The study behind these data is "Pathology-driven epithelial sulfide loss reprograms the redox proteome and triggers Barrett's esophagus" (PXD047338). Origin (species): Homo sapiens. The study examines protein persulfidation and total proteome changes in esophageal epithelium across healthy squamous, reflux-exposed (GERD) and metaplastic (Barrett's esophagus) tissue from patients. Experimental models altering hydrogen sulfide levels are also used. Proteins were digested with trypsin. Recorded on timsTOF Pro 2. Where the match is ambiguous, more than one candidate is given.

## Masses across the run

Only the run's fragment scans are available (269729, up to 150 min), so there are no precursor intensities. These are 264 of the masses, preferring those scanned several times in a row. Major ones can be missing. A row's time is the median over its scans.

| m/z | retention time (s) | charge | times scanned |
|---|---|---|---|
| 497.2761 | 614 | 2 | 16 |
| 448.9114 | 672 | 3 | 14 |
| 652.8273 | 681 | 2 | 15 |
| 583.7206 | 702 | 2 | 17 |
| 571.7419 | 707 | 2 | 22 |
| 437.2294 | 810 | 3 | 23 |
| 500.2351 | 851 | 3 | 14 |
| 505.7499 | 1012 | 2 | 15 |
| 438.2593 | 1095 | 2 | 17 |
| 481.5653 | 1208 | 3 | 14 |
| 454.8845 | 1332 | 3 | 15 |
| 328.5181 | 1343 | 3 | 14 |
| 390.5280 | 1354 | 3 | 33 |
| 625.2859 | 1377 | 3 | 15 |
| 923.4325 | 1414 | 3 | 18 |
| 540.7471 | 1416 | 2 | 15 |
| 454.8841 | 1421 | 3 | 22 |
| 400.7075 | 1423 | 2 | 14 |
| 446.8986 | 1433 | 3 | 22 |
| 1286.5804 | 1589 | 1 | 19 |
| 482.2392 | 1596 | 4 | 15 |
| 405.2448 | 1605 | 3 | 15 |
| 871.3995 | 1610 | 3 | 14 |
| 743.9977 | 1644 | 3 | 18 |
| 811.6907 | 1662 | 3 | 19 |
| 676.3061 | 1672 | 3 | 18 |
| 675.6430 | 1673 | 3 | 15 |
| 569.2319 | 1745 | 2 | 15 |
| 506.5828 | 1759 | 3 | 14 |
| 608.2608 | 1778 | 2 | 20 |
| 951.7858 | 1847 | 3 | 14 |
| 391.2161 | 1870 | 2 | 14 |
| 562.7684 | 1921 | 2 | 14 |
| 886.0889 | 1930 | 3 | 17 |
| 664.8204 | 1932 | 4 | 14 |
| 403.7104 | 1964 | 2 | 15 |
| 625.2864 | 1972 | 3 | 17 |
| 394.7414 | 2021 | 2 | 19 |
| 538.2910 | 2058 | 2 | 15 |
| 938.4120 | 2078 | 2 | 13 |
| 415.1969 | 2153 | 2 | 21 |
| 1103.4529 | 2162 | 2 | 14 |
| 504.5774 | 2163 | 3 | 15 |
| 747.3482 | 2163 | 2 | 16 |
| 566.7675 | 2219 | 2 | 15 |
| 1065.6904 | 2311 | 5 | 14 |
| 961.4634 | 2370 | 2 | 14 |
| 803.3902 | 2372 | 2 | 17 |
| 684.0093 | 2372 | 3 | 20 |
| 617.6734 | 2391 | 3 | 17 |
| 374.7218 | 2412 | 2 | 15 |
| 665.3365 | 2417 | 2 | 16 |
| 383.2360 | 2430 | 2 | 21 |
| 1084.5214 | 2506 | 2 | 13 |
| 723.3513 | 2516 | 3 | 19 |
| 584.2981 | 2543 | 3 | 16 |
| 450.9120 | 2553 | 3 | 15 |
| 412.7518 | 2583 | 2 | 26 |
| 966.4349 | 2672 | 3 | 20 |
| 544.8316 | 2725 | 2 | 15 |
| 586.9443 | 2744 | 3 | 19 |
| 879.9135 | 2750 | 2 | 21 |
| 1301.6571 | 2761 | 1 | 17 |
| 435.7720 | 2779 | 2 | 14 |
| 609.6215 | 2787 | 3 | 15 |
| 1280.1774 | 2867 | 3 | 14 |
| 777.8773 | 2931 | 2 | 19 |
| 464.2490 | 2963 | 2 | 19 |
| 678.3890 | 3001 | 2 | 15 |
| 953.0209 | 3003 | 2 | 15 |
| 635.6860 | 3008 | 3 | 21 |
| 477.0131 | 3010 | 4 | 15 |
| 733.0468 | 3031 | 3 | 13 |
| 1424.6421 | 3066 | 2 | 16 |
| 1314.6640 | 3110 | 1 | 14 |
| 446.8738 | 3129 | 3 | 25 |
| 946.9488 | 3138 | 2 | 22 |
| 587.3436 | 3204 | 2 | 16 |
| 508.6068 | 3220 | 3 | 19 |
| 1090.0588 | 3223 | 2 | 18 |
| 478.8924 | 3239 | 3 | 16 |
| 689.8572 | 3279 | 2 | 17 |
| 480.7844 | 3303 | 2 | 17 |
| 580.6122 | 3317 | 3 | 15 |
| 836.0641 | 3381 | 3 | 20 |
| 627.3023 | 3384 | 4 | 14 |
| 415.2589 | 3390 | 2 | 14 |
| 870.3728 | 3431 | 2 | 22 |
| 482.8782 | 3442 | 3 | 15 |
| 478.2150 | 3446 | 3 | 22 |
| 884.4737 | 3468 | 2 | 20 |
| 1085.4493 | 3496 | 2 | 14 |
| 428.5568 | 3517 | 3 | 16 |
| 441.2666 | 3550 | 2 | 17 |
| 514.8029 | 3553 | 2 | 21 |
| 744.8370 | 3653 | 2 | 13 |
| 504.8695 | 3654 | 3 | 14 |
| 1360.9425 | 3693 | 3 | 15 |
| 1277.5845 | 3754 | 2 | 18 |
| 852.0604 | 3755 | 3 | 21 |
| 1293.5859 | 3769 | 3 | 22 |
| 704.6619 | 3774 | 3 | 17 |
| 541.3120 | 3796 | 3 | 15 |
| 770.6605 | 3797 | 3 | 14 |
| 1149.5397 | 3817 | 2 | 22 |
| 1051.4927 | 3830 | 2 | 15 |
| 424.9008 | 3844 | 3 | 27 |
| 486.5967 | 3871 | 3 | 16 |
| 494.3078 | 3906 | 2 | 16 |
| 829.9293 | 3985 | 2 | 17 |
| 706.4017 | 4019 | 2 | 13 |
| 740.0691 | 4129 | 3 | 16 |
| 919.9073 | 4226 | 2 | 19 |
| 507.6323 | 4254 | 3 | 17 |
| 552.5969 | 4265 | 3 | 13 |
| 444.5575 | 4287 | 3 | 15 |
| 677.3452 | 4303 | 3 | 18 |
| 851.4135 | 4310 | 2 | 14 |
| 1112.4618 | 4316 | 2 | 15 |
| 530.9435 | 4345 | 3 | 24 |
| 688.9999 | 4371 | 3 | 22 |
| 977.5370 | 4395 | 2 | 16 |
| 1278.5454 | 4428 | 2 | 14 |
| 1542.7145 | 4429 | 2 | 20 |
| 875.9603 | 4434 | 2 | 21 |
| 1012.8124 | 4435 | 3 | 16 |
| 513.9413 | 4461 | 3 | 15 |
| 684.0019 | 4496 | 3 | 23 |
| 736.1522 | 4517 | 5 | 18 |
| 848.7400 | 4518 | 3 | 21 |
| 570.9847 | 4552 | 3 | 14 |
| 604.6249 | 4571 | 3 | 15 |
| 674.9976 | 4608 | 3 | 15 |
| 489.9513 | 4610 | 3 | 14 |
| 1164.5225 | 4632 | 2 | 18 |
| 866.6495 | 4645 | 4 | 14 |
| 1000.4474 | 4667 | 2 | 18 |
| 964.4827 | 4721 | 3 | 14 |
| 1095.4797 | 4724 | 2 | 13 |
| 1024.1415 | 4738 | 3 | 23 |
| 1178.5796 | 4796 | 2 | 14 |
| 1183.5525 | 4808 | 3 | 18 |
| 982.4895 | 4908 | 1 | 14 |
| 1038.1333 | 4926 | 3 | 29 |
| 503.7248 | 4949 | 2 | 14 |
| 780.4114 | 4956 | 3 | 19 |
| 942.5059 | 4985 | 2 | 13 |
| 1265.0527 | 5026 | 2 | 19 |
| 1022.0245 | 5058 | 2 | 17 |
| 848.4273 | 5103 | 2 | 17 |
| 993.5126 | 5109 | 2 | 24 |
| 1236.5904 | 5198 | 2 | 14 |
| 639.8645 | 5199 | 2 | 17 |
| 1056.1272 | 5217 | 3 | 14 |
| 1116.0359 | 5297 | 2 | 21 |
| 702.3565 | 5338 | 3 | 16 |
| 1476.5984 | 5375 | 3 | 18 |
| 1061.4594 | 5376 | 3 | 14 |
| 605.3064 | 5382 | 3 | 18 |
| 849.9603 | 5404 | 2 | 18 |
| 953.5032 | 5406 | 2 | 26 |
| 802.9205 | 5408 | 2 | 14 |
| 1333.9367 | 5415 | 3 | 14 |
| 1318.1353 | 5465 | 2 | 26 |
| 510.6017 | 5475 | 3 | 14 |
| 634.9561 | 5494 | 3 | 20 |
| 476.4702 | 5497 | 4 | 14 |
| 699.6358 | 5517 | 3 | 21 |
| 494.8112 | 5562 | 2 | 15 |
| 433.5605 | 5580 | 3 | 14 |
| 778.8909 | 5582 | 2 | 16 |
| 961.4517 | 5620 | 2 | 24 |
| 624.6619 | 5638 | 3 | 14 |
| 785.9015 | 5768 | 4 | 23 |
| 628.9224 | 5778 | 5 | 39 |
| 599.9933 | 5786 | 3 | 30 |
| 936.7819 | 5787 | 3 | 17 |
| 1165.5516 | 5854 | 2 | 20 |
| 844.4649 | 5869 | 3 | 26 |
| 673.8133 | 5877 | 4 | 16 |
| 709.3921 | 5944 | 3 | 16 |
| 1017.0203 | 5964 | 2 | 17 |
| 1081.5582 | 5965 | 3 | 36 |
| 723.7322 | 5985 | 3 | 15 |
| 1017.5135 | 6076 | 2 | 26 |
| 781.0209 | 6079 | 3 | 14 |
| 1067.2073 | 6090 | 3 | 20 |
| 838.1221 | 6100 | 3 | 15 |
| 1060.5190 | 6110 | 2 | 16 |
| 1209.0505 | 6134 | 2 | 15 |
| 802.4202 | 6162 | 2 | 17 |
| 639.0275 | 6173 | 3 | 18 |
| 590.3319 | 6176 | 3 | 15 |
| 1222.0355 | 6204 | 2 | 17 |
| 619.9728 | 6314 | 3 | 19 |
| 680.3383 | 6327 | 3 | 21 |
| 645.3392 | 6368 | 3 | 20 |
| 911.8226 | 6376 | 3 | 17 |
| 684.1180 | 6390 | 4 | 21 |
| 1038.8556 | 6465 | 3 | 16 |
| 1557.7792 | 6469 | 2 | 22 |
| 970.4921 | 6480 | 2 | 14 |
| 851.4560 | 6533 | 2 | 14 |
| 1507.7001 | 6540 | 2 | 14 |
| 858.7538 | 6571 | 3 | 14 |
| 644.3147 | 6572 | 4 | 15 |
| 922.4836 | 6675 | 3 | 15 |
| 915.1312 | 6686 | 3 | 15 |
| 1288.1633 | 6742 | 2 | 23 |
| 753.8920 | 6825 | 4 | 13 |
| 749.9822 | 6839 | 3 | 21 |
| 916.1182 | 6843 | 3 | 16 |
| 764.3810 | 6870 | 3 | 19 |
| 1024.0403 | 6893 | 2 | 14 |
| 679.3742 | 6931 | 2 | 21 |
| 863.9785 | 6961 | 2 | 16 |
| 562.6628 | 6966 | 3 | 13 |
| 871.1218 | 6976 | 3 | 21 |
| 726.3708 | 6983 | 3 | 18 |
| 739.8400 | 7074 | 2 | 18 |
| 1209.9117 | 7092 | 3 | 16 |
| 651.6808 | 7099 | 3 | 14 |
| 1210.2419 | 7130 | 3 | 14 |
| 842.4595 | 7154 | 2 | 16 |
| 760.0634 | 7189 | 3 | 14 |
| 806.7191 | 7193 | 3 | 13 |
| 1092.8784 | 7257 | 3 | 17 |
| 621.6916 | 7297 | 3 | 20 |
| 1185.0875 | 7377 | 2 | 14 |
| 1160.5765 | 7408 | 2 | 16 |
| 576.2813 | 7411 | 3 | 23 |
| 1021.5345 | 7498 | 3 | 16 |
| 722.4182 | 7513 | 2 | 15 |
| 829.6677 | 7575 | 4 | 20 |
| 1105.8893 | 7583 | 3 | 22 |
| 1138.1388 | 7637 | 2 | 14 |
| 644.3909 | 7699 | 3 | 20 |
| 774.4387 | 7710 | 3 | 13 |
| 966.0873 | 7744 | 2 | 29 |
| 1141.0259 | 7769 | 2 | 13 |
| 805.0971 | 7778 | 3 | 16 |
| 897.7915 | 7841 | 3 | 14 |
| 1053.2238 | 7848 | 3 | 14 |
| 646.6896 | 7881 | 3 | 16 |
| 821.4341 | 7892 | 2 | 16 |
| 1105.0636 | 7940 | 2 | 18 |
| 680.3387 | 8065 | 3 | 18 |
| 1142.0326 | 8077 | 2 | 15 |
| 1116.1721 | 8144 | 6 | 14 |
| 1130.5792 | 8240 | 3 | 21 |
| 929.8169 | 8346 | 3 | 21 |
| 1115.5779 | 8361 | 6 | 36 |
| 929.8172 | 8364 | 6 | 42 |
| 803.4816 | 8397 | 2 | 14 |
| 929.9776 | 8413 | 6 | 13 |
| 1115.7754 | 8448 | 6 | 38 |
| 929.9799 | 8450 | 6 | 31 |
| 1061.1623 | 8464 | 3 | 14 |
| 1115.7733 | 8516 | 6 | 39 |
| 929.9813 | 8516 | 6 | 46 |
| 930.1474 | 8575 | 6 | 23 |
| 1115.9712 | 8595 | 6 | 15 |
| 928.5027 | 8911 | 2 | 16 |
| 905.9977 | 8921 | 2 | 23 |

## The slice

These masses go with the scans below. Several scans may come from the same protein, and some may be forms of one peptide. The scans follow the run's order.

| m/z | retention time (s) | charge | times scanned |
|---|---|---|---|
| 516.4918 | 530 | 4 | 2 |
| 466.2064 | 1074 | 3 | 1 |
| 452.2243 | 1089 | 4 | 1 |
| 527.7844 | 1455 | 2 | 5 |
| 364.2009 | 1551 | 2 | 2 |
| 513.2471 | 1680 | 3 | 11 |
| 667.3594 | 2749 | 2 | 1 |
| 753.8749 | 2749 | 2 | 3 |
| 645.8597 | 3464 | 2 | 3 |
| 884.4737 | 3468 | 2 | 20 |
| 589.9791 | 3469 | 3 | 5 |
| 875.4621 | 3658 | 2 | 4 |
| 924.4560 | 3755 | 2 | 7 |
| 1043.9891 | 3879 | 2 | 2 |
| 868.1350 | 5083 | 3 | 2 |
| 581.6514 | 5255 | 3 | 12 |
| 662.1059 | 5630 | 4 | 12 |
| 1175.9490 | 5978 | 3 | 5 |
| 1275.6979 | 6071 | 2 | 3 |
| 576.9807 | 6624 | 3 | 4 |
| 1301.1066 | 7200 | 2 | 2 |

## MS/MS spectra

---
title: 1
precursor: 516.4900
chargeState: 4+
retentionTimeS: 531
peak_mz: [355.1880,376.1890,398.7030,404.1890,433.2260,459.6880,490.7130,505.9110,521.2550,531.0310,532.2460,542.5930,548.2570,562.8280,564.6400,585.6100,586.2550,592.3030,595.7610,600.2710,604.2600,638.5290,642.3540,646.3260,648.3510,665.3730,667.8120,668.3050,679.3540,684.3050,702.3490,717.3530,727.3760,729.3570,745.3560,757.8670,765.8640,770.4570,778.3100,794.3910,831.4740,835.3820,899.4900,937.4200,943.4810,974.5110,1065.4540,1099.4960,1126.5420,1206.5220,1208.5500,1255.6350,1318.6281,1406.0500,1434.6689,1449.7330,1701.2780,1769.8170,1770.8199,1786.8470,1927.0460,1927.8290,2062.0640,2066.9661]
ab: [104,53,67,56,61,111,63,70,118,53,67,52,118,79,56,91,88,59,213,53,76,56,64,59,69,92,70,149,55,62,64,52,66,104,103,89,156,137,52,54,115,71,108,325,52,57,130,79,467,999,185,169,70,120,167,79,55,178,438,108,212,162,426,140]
Annotated peaks:
595.7610,y10^2
604.2600,y5-18
745.3560,b6
757.8670,y13^2
835.3820,y7
1318.6281,y11
Possible identities:
1. M[Dioxidation]KQEPVKPEEGRDM[Oxidation]ANR (confidence 25%)
2. something unlisted (confidence 75%)
From: Transforming protein RhoA (RHOA, P61586), if the peptide is right

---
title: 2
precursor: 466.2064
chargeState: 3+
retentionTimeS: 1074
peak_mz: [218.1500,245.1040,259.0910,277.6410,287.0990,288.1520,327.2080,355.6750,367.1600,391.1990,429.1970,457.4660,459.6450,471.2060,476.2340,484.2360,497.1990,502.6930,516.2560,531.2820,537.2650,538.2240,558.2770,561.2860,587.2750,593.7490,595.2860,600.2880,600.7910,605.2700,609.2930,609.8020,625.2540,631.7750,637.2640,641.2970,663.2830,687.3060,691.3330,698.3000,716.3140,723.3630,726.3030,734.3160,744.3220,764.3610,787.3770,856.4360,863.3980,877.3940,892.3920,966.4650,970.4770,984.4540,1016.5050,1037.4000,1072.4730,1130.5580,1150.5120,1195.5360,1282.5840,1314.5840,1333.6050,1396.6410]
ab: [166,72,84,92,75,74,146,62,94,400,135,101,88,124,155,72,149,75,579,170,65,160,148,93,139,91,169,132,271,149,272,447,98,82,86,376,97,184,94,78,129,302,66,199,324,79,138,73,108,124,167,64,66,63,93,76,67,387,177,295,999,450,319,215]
Annotated peaks:
218.1500,y2
476.2340,y4
516.2560,b4
538.2240,y9-18^2
587.2750,y5-18
605.2700,y5
663.2830,b5
716.3140,y6-18
734.3160,y6
Possible identities:
1. FRPDM[Oxidation]EEEEAK (confidence 99%)
From: Proteasome subunit beta type-7 (PSMB7, Q99436)

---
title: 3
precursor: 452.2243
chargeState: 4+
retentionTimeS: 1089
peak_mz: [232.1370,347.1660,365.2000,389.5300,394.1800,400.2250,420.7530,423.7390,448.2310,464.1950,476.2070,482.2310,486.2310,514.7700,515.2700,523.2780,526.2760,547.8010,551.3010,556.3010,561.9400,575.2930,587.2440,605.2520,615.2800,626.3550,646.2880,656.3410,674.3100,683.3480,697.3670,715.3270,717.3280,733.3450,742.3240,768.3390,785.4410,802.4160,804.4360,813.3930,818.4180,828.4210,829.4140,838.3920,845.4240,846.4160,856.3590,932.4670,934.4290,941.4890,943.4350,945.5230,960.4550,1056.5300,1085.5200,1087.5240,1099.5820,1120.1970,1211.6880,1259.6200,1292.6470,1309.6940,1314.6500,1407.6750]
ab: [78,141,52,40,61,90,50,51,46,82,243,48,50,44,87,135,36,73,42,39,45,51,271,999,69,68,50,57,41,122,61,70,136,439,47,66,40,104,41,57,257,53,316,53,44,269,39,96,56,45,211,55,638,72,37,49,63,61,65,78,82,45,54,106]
Annotated peaks:
232.1370,y2
347.1660,y3
400.2250,b3
476.2070,y4
587.2440,y5-18
605.2520,y5
646.2880,y11-18^2
674.3100,int PEGYNL
683.3480,b6
715.3270,y6-18
733.3450,y6
818.4180,a7
828.4210,y7-18
829.4140,y7-17
846.4160,b7
943.4350,b8-17
960.4550,b8
1056.5300,b9-17
Possible identities:
1. DKRPEGYNLKEEDGR (confidence 99%)
From: Serine/threonine-protein phosphatase 2A 55 kDa regulatory subunit B alpha isoform (PPP2R2A, P63151)

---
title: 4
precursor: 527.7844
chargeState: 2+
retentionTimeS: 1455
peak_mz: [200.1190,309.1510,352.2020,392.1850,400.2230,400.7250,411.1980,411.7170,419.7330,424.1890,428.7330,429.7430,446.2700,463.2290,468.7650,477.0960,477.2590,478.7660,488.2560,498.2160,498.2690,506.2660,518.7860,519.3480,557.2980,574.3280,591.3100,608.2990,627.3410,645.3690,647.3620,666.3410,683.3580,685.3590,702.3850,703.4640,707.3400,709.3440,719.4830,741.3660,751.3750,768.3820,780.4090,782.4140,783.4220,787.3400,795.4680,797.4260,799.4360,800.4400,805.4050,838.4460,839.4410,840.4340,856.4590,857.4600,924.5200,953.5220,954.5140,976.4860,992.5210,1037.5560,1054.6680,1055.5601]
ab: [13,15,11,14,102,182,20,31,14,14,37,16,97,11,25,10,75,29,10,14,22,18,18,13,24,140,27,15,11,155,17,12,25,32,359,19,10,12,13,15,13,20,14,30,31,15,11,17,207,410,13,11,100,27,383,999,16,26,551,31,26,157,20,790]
Annotated peaks:
400.2230,y8^2
428.7330,y9^2
446.2700,y4
463.2290,b6-18
477.2590,y10^2
557.2980,y5-17
574.3280,y5
645.3690,y6
685.3590,y7-17
702.3850,y7
782.4140,y8-17
799.4360,y8
838.4460,y9-18
856.4590,y9
Possible identities:
1. TPGPGAQSALR (confidence 99%)
From: Small ribosomal subunit protein uS11 (RPS14, P62263)

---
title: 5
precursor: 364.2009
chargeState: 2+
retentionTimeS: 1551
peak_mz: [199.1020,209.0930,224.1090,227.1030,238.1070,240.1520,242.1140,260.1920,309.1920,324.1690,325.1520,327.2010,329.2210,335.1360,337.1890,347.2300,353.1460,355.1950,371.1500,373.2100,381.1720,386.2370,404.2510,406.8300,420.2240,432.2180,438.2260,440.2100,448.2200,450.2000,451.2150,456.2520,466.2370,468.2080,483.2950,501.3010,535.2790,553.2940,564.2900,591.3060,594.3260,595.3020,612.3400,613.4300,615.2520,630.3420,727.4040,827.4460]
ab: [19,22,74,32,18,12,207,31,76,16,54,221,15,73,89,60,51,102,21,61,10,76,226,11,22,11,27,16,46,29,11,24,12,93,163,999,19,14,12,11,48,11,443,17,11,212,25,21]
Annotated peaks:
209.0930,b2-18
227.1030,b2
242.1140,int PGS
260.1920,y2
329.2210,y3-18
347.2300,y3
355.1950,p-18^2
381.1720,b4
386.2370,y4-18
404.2510,y4
440.2100,a5
450.2000,b5-18
468.2080,b5
483.2950,y5-18
501.3010,y5
612.3400,y6-18
630.3420,y6
Possible identities:
1. PEPGSIK (confidence 98%)
From: Small proline-rich protein 3 (SPRR3, Q9UBC9)

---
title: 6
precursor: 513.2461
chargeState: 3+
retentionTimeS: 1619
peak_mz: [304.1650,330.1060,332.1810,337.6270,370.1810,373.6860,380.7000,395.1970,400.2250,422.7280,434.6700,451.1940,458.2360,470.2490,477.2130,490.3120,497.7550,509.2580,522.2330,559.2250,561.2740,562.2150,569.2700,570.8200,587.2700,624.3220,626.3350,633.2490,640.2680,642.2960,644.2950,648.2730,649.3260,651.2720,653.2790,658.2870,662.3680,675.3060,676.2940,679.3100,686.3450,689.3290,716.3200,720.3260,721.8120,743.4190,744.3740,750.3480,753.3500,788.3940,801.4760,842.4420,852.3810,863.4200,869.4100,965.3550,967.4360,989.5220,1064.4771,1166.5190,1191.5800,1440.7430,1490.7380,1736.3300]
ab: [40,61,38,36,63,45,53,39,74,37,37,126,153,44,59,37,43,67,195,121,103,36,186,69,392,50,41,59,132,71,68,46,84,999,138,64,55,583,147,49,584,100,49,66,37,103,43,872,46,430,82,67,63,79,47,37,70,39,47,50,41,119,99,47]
Annotated peaks:
304.1650,y2
451.1940,y3
458.2360,y4-64
522.2330,y4
561.2740,b5
651.2720,y5
658.2870,b6-17
675.3060,b6
686.3450,y6-64
750.3480,y6
788.3940,b7
863.4200,y7
Possible identities:
1. VKEGM[Oxidation]NIVEAM[Oxidation]ER (confidence 99%)
From: Peptidyl-prolyl cis-trans isomerase A (PPIA, P62937)

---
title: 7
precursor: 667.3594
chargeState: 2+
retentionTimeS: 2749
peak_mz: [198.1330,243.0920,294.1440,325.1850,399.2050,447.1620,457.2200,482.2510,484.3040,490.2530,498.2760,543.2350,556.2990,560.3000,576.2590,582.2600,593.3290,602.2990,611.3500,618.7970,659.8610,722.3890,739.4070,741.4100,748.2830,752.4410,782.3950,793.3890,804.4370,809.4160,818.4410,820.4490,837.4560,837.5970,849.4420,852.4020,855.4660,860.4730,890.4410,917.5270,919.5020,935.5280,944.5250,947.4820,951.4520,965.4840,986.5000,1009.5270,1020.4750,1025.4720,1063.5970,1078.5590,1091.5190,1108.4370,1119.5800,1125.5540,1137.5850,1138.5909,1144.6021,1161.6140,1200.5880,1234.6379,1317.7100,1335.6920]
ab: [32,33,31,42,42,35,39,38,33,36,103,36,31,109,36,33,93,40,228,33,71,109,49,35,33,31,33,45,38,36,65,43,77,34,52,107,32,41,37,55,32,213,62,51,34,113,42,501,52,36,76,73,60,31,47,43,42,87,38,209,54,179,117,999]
Annotated peaks:
325.1850,b3
611.3500,int PGNTKI
741.4100,y7
804.4370,b8-18
935.5280,b9
1009.5270,y10
1119.5800,y11-18
1137.5850,y11
1144.6021,b11-17
1161.6140,b11
1234.6379,y12
Possible identities:
1. VPQPGNTKIPEPG (confidence 99%)
From: Small proline-rich protein 3 (SPRR3, Q9UBC9)

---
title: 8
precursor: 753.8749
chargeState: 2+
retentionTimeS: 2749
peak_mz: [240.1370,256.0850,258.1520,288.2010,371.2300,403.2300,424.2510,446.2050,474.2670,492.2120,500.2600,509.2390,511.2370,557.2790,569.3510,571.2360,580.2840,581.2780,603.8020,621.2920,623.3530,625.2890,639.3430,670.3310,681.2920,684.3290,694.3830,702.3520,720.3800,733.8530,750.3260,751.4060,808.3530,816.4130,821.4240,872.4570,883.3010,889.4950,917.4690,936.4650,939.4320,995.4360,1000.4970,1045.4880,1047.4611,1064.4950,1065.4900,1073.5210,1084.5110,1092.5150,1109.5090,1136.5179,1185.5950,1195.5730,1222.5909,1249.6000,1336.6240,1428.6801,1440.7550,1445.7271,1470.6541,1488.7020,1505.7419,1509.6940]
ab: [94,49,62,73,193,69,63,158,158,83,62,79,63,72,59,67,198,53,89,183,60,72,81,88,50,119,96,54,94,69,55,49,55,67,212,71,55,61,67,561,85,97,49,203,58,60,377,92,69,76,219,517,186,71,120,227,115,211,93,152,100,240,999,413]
Annotated peaks:
240.1370,b3-18
371.2300,b4
424.2510,b5-18
492.2120,y4-17
509.2390,y4
580.2840,y5
821.4240,y7
1047.4611,y9-18
1065.4900,y9
1136.5179,y10
1249.6000,y11
Possible identities:
1. GTVLAEDQLAQM[Oxidation]SK (confidence 90%)
From: Vacuolar-sorting protein SNF8 (SNF8, Q96H20)

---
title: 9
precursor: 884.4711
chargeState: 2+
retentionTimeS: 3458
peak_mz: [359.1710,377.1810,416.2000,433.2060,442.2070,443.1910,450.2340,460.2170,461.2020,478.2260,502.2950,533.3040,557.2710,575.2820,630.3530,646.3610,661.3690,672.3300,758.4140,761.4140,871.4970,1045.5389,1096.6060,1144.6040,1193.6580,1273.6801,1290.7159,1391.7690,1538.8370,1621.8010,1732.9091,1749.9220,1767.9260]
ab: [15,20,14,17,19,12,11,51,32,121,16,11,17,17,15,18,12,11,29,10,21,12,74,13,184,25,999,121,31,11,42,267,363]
Annotated peaks:
359.1710,b3-18
377.1810,b3
450.2340,a4
460.2170,b4-18
461.2020,b4-17
478.2260,b4
502.2950,y4
533.3040,int PPPQL
557.2710,b5-18
575.2820,b5
630.3530,y5
661.3690,int PPPQLQ
672.3300,b6
758.4140,y6
761.4140,y13-17^2
871.4970,y7
1096.6060,y9
1193.6580,y10
1273.6801,y11-17
1290.7159,y11
1391.7690,y12
1538.8370,y13
1621.8010,b14
1767.9260,p
Possible identities:
1. QTFTPPPQLQQQQVK (confidence 99%)
From: Small proline-rich protein 3 (SPRR3, Q9UBC9)

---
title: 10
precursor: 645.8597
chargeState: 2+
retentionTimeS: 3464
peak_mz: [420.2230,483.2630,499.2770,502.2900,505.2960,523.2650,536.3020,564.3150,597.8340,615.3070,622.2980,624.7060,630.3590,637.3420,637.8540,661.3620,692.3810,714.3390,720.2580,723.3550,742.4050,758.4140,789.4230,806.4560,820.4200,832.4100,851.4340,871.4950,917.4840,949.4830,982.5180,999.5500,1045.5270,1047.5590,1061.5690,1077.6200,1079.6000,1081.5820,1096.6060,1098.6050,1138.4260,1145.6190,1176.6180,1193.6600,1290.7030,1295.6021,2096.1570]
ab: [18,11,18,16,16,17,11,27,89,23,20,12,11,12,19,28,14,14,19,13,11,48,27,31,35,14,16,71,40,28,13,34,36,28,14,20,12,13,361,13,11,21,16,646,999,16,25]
Relative to scan 9, this peptide measures about 477.22 Da lighter. Shared peaks include that scan's y4, y5, y6, y7, y9 and y10.
Annotated peaks:
420.2230,b4
502.2900,y4
564.3150,int PPQLQ
630.3590,y5
637.3420,p-17^2
661.3620,b6
758.4140,y6
789.4230,b7
871.4950,y7
917.4840,b8
982.5180,y8-17
999.5500,y8
1045.5270,b9
1096.6060,y9
1176.6180,y10-17
1193.6600,y10
1290.7030,p
Possible identities:
1. PPPQLQQQQVK (confidence 99%)
From: Small proline-rich protein 3 (SPRR3, Q9UBC9) (or a close relative)

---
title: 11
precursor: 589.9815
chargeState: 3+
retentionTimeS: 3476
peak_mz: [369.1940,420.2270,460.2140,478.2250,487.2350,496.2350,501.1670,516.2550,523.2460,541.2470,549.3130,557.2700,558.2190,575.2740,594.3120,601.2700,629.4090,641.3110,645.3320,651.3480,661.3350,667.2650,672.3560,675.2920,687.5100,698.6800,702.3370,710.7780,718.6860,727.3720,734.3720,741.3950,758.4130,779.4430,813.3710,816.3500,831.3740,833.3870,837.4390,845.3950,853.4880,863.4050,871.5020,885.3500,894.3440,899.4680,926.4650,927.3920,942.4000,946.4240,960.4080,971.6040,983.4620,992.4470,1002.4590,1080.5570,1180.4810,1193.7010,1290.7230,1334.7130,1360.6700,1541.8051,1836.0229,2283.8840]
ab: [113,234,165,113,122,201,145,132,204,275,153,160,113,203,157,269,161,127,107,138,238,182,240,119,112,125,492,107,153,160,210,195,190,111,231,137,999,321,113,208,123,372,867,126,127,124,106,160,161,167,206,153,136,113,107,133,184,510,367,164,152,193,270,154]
Same neutral mass as scan 9, at another charge and at about the same time. Recurring here: scan 9's b4, b5, y6, y7 and y11.
Annotated peaks:
460.2140,b4-18
478.2250,b4
557.2700,b5-18
575.2740,b5
741.3950,y6-17
758.4130,y6
871.5020,y7
1290.7230,y11
Possible identities:
1. QTFTPPPQLQQQQVK (confidence 90%)
From: Small proline-rich protein 3 (SPRR3, Q9UBC9)

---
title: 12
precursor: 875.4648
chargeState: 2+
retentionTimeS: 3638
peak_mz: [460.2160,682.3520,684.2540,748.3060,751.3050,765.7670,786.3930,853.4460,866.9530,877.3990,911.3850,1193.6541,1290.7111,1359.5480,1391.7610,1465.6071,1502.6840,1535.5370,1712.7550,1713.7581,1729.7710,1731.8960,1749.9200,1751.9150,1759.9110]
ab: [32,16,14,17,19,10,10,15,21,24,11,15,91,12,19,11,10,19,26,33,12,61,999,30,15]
Annotated peaks:
460.2160,b4
866.9530,p-17^2
1193.6541,y10
1290.7111,y11
1391.7610,y12
1749.9200,p
Possible identities:
1. QT[Dehydrated]FTPPPQLQQQQVK (confidence 35%)
2. something unlisted (confidence 65%)
From: Small proline-rich protein 3 (SPRR3, Q9UBC9), if the peptide is right

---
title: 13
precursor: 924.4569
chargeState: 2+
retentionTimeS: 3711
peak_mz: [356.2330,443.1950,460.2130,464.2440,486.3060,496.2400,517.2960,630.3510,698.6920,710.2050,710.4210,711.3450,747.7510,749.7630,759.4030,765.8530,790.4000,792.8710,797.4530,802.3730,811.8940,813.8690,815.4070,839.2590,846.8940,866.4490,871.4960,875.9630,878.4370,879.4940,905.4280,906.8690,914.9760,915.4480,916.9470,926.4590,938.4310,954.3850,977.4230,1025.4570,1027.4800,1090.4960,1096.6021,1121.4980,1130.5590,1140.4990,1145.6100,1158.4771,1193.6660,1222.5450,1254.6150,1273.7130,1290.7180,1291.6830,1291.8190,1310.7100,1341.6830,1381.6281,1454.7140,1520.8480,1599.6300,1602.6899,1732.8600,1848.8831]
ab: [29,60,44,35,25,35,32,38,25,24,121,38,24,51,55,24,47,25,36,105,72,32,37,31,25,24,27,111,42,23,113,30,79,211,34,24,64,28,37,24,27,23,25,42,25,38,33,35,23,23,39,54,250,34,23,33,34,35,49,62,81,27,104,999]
Against scan 9, this peptide measures about 79.97 Da heavier. Shared peaks include that scan's y5, y7, y9, y10 and y11.
Annotated peaks:
460.2130,b4-98
630.3510,y5
871.4960,y7
915.4480,p-18^2
977.4230,b8
1090.4960,b9
1096.6021,y9
1193.6660,y10
1273.7130,y11-17
1290.7180,y11
1454.7140,y12-17
1520.8480,y13-98
Possible identities:
1. QTFT[Phospho]PPPQLQQQQVK (confidence 70%)
2. something unlisted (confidence 30%)
From: Small proline-rich protein 3 (SPRR3, Q9UBC9), if the peptide is right

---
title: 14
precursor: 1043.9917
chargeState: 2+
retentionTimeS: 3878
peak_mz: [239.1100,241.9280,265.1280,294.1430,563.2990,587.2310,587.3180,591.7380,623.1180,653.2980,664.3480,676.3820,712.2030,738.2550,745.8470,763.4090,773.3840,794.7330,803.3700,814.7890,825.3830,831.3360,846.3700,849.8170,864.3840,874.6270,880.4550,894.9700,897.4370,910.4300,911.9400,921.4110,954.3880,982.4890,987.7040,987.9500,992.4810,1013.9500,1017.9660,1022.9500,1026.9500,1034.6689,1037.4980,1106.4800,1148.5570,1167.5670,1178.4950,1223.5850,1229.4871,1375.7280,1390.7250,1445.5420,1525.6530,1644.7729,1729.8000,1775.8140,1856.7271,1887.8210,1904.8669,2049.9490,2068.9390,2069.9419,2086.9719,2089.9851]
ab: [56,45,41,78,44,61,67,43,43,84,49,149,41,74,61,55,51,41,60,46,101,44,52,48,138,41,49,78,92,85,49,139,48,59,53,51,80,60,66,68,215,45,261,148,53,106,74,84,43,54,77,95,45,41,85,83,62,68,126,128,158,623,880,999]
Annotated peaks:
239.1100,b2
294.1430,y2
563.2990,b6
653.2980,y6
676.3820,b7
763.4090,b8
825.3830,b17^2
846.3700,y8-18
864.3840,y8
910.4300,b9
921.4110,y9
1106.4800,y11
1148.5570,b12-18
1223.5850,b13
1775.8140,b19-18
1904.8669,b20-17
2086.9719,p
Possible identities:
1. HTGPGILSM[Oxidation]ANAGPNTNGSQF (confidence 99%)
From: Peptidyl-prolyl cis-trans isomerase A (PPIA, P62937)

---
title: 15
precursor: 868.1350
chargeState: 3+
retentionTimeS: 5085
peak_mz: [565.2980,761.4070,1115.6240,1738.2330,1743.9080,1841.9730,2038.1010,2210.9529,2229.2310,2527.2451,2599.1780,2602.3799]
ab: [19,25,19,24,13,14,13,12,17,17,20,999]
Annotated peaks:
565.2980,y5
1841.9730,b17
2038.1010,b19
2229.2310,y21
2602.3799,p
Possible identities:
1. FPEPGAIKVPEQGYTKVPVPGYTK (confidence 60%)
2. something unlisted (confidence 40%)
From: Small proline-rich protein 3 (SPRR3, Q9UBC9), if the peptide is right

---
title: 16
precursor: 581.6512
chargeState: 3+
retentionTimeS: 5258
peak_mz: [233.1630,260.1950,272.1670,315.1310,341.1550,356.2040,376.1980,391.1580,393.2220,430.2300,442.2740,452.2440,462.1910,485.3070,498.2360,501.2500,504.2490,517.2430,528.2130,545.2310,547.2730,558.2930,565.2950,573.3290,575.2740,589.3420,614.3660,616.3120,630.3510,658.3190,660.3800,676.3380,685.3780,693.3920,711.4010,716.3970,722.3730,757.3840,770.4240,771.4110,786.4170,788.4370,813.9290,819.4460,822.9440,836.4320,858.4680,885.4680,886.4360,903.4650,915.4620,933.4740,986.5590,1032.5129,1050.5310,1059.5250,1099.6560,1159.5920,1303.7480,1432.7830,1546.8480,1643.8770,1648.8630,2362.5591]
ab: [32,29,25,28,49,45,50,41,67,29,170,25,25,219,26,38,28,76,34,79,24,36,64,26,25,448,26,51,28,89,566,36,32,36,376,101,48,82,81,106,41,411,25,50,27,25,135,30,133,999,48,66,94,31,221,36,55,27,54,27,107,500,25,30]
Annotated peaks:
260.1950,y2
356.2040,y7^2
485.3070,y5
545.2310,int PDQGF
565.2950,b10^2
658.3190,int PDQGFI
693.3920,y7-18
711.4010,y7
716.3970,y13^2
757.3840,b7
813.9290,y15-17^2
858.4680,y8
885.4680,b8
986.5590,y9
1099.6560,y10
1303.7480,y12
1546.8480,y14
1643.8770,y15
Possible identities:
1. VPDQGFIKFPEPGAIK (confidence 99%)
From: Small proline-rich protein 3 (SPRR3, Q9UBC9)
Apparently also in the isolation window: LFDQAFGLPR (2+), giving y4 442.2740, y5 589.3420, y6 660.3800, y7 788.4370, y8 903.4650, y9 1050.5310

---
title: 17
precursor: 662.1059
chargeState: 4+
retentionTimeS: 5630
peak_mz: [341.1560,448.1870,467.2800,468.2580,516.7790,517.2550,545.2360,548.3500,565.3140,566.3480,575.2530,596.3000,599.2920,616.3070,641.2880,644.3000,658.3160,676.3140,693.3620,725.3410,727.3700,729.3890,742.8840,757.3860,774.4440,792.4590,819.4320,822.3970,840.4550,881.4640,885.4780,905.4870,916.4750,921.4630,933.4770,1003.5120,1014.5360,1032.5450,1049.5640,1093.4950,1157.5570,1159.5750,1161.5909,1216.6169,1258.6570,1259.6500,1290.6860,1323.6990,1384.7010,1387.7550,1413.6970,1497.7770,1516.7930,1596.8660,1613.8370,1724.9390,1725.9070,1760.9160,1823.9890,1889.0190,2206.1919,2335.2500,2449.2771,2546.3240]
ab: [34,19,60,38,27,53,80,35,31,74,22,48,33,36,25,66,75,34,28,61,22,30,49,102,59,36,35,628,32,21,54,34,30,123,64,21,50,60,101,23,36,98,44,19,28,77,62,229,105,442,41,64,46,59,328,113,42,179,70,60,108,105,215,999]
Relative to scan 16, this peptide measures about 902.46 Da heavier. Recurring here: that scan's b7 and b8. Moved by the same mass: scan 16's y5 to 1387.7550 (y13 here), y7 to 1613.8370 (y15 here), y8 to 1760.9160 (y16 here), y9 to 1889.0190 (y17 here), y12 to 2206.1919 (y20 here).
Annotated peaks:
516.7790,b9^2
545.2360,int PDQGF
565.3140,b10^2
596.3000,y5
616.3070,a6
644.3000,b6
658.3160,int PDQGFI
725.3410,y6
729.3890,a7
757.3860,b7
822.3970,y7
885.4780,b8
921.4630,y8
1014.5360,b9-18
1032.5450,b9
1049.5640,y9
1216.6169,y22-17^2
1258.6570,b11
1290.6860,y12
1387.7550,y13
1516.7930,y14
1596.8660,b15
1613.8370,y15
1724.9390,b16
1760.9160,y16
1823.9890,b17
1889.0190,y17
2206.1919,y20
2449.2771,y22
2546.3240,y23
Possible identities:
1. VPDQGFIKFPEPGAIKVPEQGYTK (confidence 99%)
From: Small proline-rich protein 3 (SPRR3, Q9UBC9)

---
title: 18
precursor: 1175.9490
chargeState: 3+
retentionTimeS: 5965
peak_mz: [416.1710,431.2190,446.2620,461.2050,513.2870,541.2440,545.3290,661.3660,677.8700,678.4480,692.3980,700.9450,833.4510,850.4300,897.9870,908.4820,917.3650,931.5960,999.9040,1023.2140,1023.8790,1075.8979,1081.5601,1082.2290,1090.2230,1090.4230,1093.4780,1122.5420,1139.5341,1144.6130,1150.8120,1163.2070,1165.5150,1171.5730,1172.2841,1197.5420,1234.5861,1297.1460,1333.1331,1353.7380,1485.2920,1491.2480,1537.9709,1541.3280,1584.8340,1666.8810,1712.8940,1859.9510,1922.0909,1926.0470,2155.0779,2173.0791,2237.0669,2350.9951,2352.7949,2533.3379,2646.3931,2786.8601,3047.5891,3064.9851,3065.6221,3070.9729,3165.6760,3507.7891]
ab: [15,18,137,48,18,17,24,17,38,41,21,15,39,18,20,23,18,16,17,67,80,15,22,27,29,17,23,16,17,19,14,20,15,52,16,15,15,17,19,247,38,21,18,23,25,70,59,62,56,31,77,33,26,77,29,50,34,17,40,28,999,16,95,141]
Annotated peaks:
446.2620,y4
461.2050,b4
545.3290,y5
661.3660,int PPPQLQ
692.3980,y6
833.4510,y15^2
1353.7380,y12
1491.2480,b26^2
2155.0779,b19-18
2173.0791,b19
2533.3379,y22
2646.3931,y23
3047.5891,y27-18
3065.6221,y27
Possible identities:
1. [Gln->pyro-Glu]-QTFTPPPQLQQQQVKQPSQPPPQEIFVPTTK (confidence 90%)
From: Small proline-rich protein 3 (SPRR3, Q9UBC9)

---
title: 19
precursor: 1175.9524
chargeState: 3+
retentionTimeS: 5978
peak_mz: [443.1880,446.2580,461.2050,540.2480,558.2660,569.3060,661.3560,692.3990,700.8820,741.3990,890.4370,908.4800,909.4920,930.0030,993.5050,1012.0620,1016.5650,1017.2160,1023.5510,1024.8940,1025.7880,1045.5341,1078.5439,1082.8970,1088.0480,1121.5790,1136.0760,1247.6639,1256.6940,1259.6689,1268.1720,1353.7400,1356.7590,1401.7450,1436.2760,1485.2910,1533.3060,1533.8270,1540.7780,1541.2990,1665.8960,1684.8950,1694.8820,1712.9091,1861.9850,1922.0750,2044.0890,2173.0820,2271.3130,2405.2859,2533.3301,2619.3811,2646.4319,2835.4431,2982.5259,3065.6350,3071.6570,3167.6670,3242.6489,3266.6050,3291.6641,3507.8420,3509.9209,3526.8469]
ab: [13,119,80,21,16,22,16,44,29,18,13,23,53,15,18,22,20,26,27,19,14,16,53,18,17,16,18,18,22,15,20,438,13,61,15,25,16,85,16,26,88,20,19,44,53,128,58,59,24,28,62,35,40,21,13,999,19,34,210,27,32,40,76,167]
Same precursor as scan 18 and at about the same time. Shared peaks include scan 18's b4, b19, y4, y6, y12, y22, y23 and y27.
Annotated peaks:
443.1880,b4-18
446.2580,y4
461.2050,b4
540.2480,b5-18
558.2660,b5
692.3990,y6
741.3990,y13^2
993.5050,b9
1078.5439,b19-17^2
1121.5790,b10
1256.6940,y11
1353.7400,y12
1436.2760,y25^2
1533.3060,y27^2
1540.7780,b27^2
1665.8960,y15
1922.0750,y17
2173.0820,b19
2405.2859,y21
2533.3301,y22
2646.4319,y23
3065.6350,y27
Possible identities:
1. [Gln->pyro-Glu]-QTFTPPPQLQQQQVKQPSQPPPQEIFVPTTK (confidence 90%)
From: Small proline-rich protein 3 (SPRR3, Q9UBC9)

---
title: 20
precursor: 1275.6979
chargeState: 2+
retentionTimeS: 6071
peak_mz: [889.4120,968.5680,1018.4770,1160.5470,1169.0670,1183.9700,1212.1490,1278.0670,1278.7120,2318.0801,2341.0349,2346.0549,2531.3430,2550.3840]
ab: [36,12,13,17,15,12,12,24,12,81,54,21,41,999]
Annotated peaks:
968.5680,y9-18
2550.3840,p
Possible identities:
1. VPEPGSIKVPDQGFIKFPEPGAIK (confidence 60%)
2. something unlisted (confidence 40%)
From: Small proline-rich protein 3 (SPRR3, Q9UBC9), if the peptide is right

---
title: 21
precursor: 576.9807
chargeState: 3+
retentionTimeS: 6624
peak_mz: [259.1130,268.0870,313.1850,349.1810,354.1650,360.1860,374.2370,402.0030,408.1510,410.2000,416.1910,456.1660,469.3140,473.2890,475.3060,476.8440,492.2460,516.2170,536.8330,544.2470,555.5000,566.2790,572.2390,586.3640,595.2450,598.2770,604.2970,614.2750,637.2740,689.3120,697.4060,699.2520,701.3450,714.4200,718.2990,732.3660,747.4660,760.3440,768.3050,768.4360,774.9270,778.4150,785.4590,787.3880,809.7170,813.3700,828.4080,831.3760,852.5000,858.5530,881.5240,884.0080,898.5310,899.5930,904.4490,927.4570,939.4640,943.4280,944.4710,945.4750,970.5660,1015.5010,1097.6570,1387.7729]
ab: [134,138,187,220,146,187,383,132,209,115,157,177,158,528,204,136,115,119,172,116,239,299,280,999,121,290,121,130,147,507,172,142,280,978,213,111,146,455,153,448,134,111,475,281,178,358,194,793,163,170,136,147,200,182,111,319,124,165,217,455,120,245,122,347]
Annotated peaks:
313.1850,int LAQ
473.2890,y4
586.3640,y5
614.2750,b6-18
689.3120,b7
697.4060,y6-17
714.4200,y6
760.3440,b8
768.4360,y7-17
785.4590,y7
813.3700,b9-18
831.3760,b9
881.5240,y8-17
898.5310,y8
927.4570,b10-17
944.4710,b10
1015.5010,b11
1097.6570,y11
Possible identities:
1. SSSQELGAALAQLVAQR (confidence 99%)
From: 6-phosphogluconolactonase (PGLS, O95336)

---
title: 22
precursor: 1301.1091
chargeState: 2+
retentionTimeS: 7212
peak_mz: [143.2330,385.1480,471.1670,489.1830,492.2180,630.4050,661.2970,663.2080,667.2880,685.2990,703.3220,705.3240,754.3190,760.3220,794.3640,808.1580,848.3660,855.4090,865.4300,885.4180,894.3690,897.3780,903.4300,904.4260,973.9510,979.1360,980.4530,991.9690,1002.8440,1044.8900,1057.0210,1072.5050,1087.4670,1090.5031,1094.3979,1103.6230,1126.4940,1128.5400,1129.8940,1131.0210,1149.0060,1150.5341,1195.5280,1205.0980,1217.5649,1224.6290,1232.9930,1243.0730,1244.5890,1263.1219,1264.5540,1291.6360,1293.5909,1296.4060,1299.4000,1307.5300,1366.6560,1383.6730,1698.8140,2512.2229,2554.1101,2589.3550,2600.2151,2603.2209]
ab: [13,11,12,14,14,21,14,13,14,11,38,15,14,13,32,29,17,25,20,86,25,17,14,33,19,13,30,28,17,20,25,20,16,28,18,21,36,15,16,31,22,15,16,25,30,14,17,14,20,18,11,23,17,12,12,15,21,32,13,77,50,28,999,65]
Annotated peaks:
471.1670,b4-18
489.1830,b4
685.2990,b6-18
703.3220,b6
794.3640,y6
865.4300,y7
885.4180,b8-18
903.4300,b8
980.4530,y8
991.9690,y17-17^2
1057.0210,y18^2
1217.5649,b10
1366.6560,y12-18
1698.8140,y14
Possible identities:
1. ETEEITSLWQGSLFN[Deamidated]ANYDVQR (confidence 70%)
2. ETEEITSLWQGSLFNAN[Deamidated]YDVQR (confidence 5%)
3. something unlisted (confidence 25%)
The fragments leave the site open.
From: LRP chaperone MESD (MESD, Q14696), if the peptide is right

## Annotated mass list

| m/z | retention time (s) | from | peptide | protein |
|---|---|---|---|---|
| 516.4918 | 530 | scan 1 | M[Dioxidation]KQEPVKPEEGRDM[Oxidation]ANR (only a guess) | RHOA, if the peptide is right |
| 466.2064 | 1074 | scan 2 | FRPDM[Oxidation]EEEEAK | PSMB7 |
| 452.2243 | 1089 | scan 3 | DKRPEGYNLKEEDGR | PPP2R2A |
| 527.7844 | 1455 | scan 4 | TPGPGAQSALR | RPS14 |
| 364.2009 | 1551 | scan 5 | PEPGSIK | SPRR3 |
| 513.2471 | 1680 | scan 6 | VKEGM[Oxidation]NIVEAM[Oxidation]ER | PPIA |
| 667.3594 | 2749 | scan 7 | VPQPGNTKIPEPG | SPRR3 |
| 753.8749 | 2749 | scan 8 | GTVLAEDQLAQM[Oxidation]SK | SNF8 |
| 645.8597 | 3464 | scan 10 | PPPQLQQQQVK | SPRR3 (or a close relative) |
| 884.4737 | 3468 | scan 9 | QTFTPPPQLQQQQVK | SPRR3 |
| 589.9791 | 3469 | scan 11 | QTFTPPPQLQQQQVK | SPRR3 |
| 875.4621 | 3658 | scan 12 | QT[Dehydrated]FTPPPQLQQQQVK (only a guess) | SPRR3, if the peptide is right |
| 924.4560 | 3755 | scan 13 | QTFT[Phospho]PPPQLQQQQVK (uncertain) | SPRR3, if the peptide is right |
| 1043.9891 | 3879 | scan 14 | HTGPGILSM[Oxidation]ANAGPNTNGSQF | PPIA |
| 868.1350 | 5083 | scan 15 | FPEPGAIKVPEQGYTKVPVPGYTK (uncertain) | SPRR3, if the peptide is right |
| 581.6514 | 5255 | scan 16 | VPDQGFIKFPEPGAIK | SPRR3 |
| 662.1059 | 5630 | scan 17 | VPDQGFIKFPEPGAIKVPEQGYTK | SPRR3 |
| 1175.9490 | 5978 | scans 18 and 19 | [Gln->pyro-Glu]-QTFTPPPQLQQQQVKQPSQPPPQEIFVPTTK | SPRR3 |
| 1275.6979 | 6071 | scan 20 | VPEPGSIKVPDQGFIKFPEPGAIK (uncertain) | SPRR3, if the peptide is right |
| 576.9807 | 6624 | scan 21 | SSSQELGAALAQLVAQR | PGLS |
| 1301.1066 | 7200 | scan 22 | ETEEITSLWQGSLFN[Deamidated]ANYDVQR (uncertain) | MESD, if the peptide is right |

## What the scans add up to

- Scans 5, 7, 9, 10, 11, 16, 17, 18 and 19: 7 peptides of Small proline-rich protein 3 (SPRR3, Q9UBC9). These scans cover residues 8-38, 45-57 and 110-140 of its 169 residues. 1 of the peptides could also come from a close relative. Scans 12, 13, 15 and 20 may belong here too.
- Scans 6 and 14: 2 peptides of Peptidyl-prolyl cis-trans isomerase A (PPIA, P62937). These scans cover residues 92-112 and 132-144 of its 165 residues.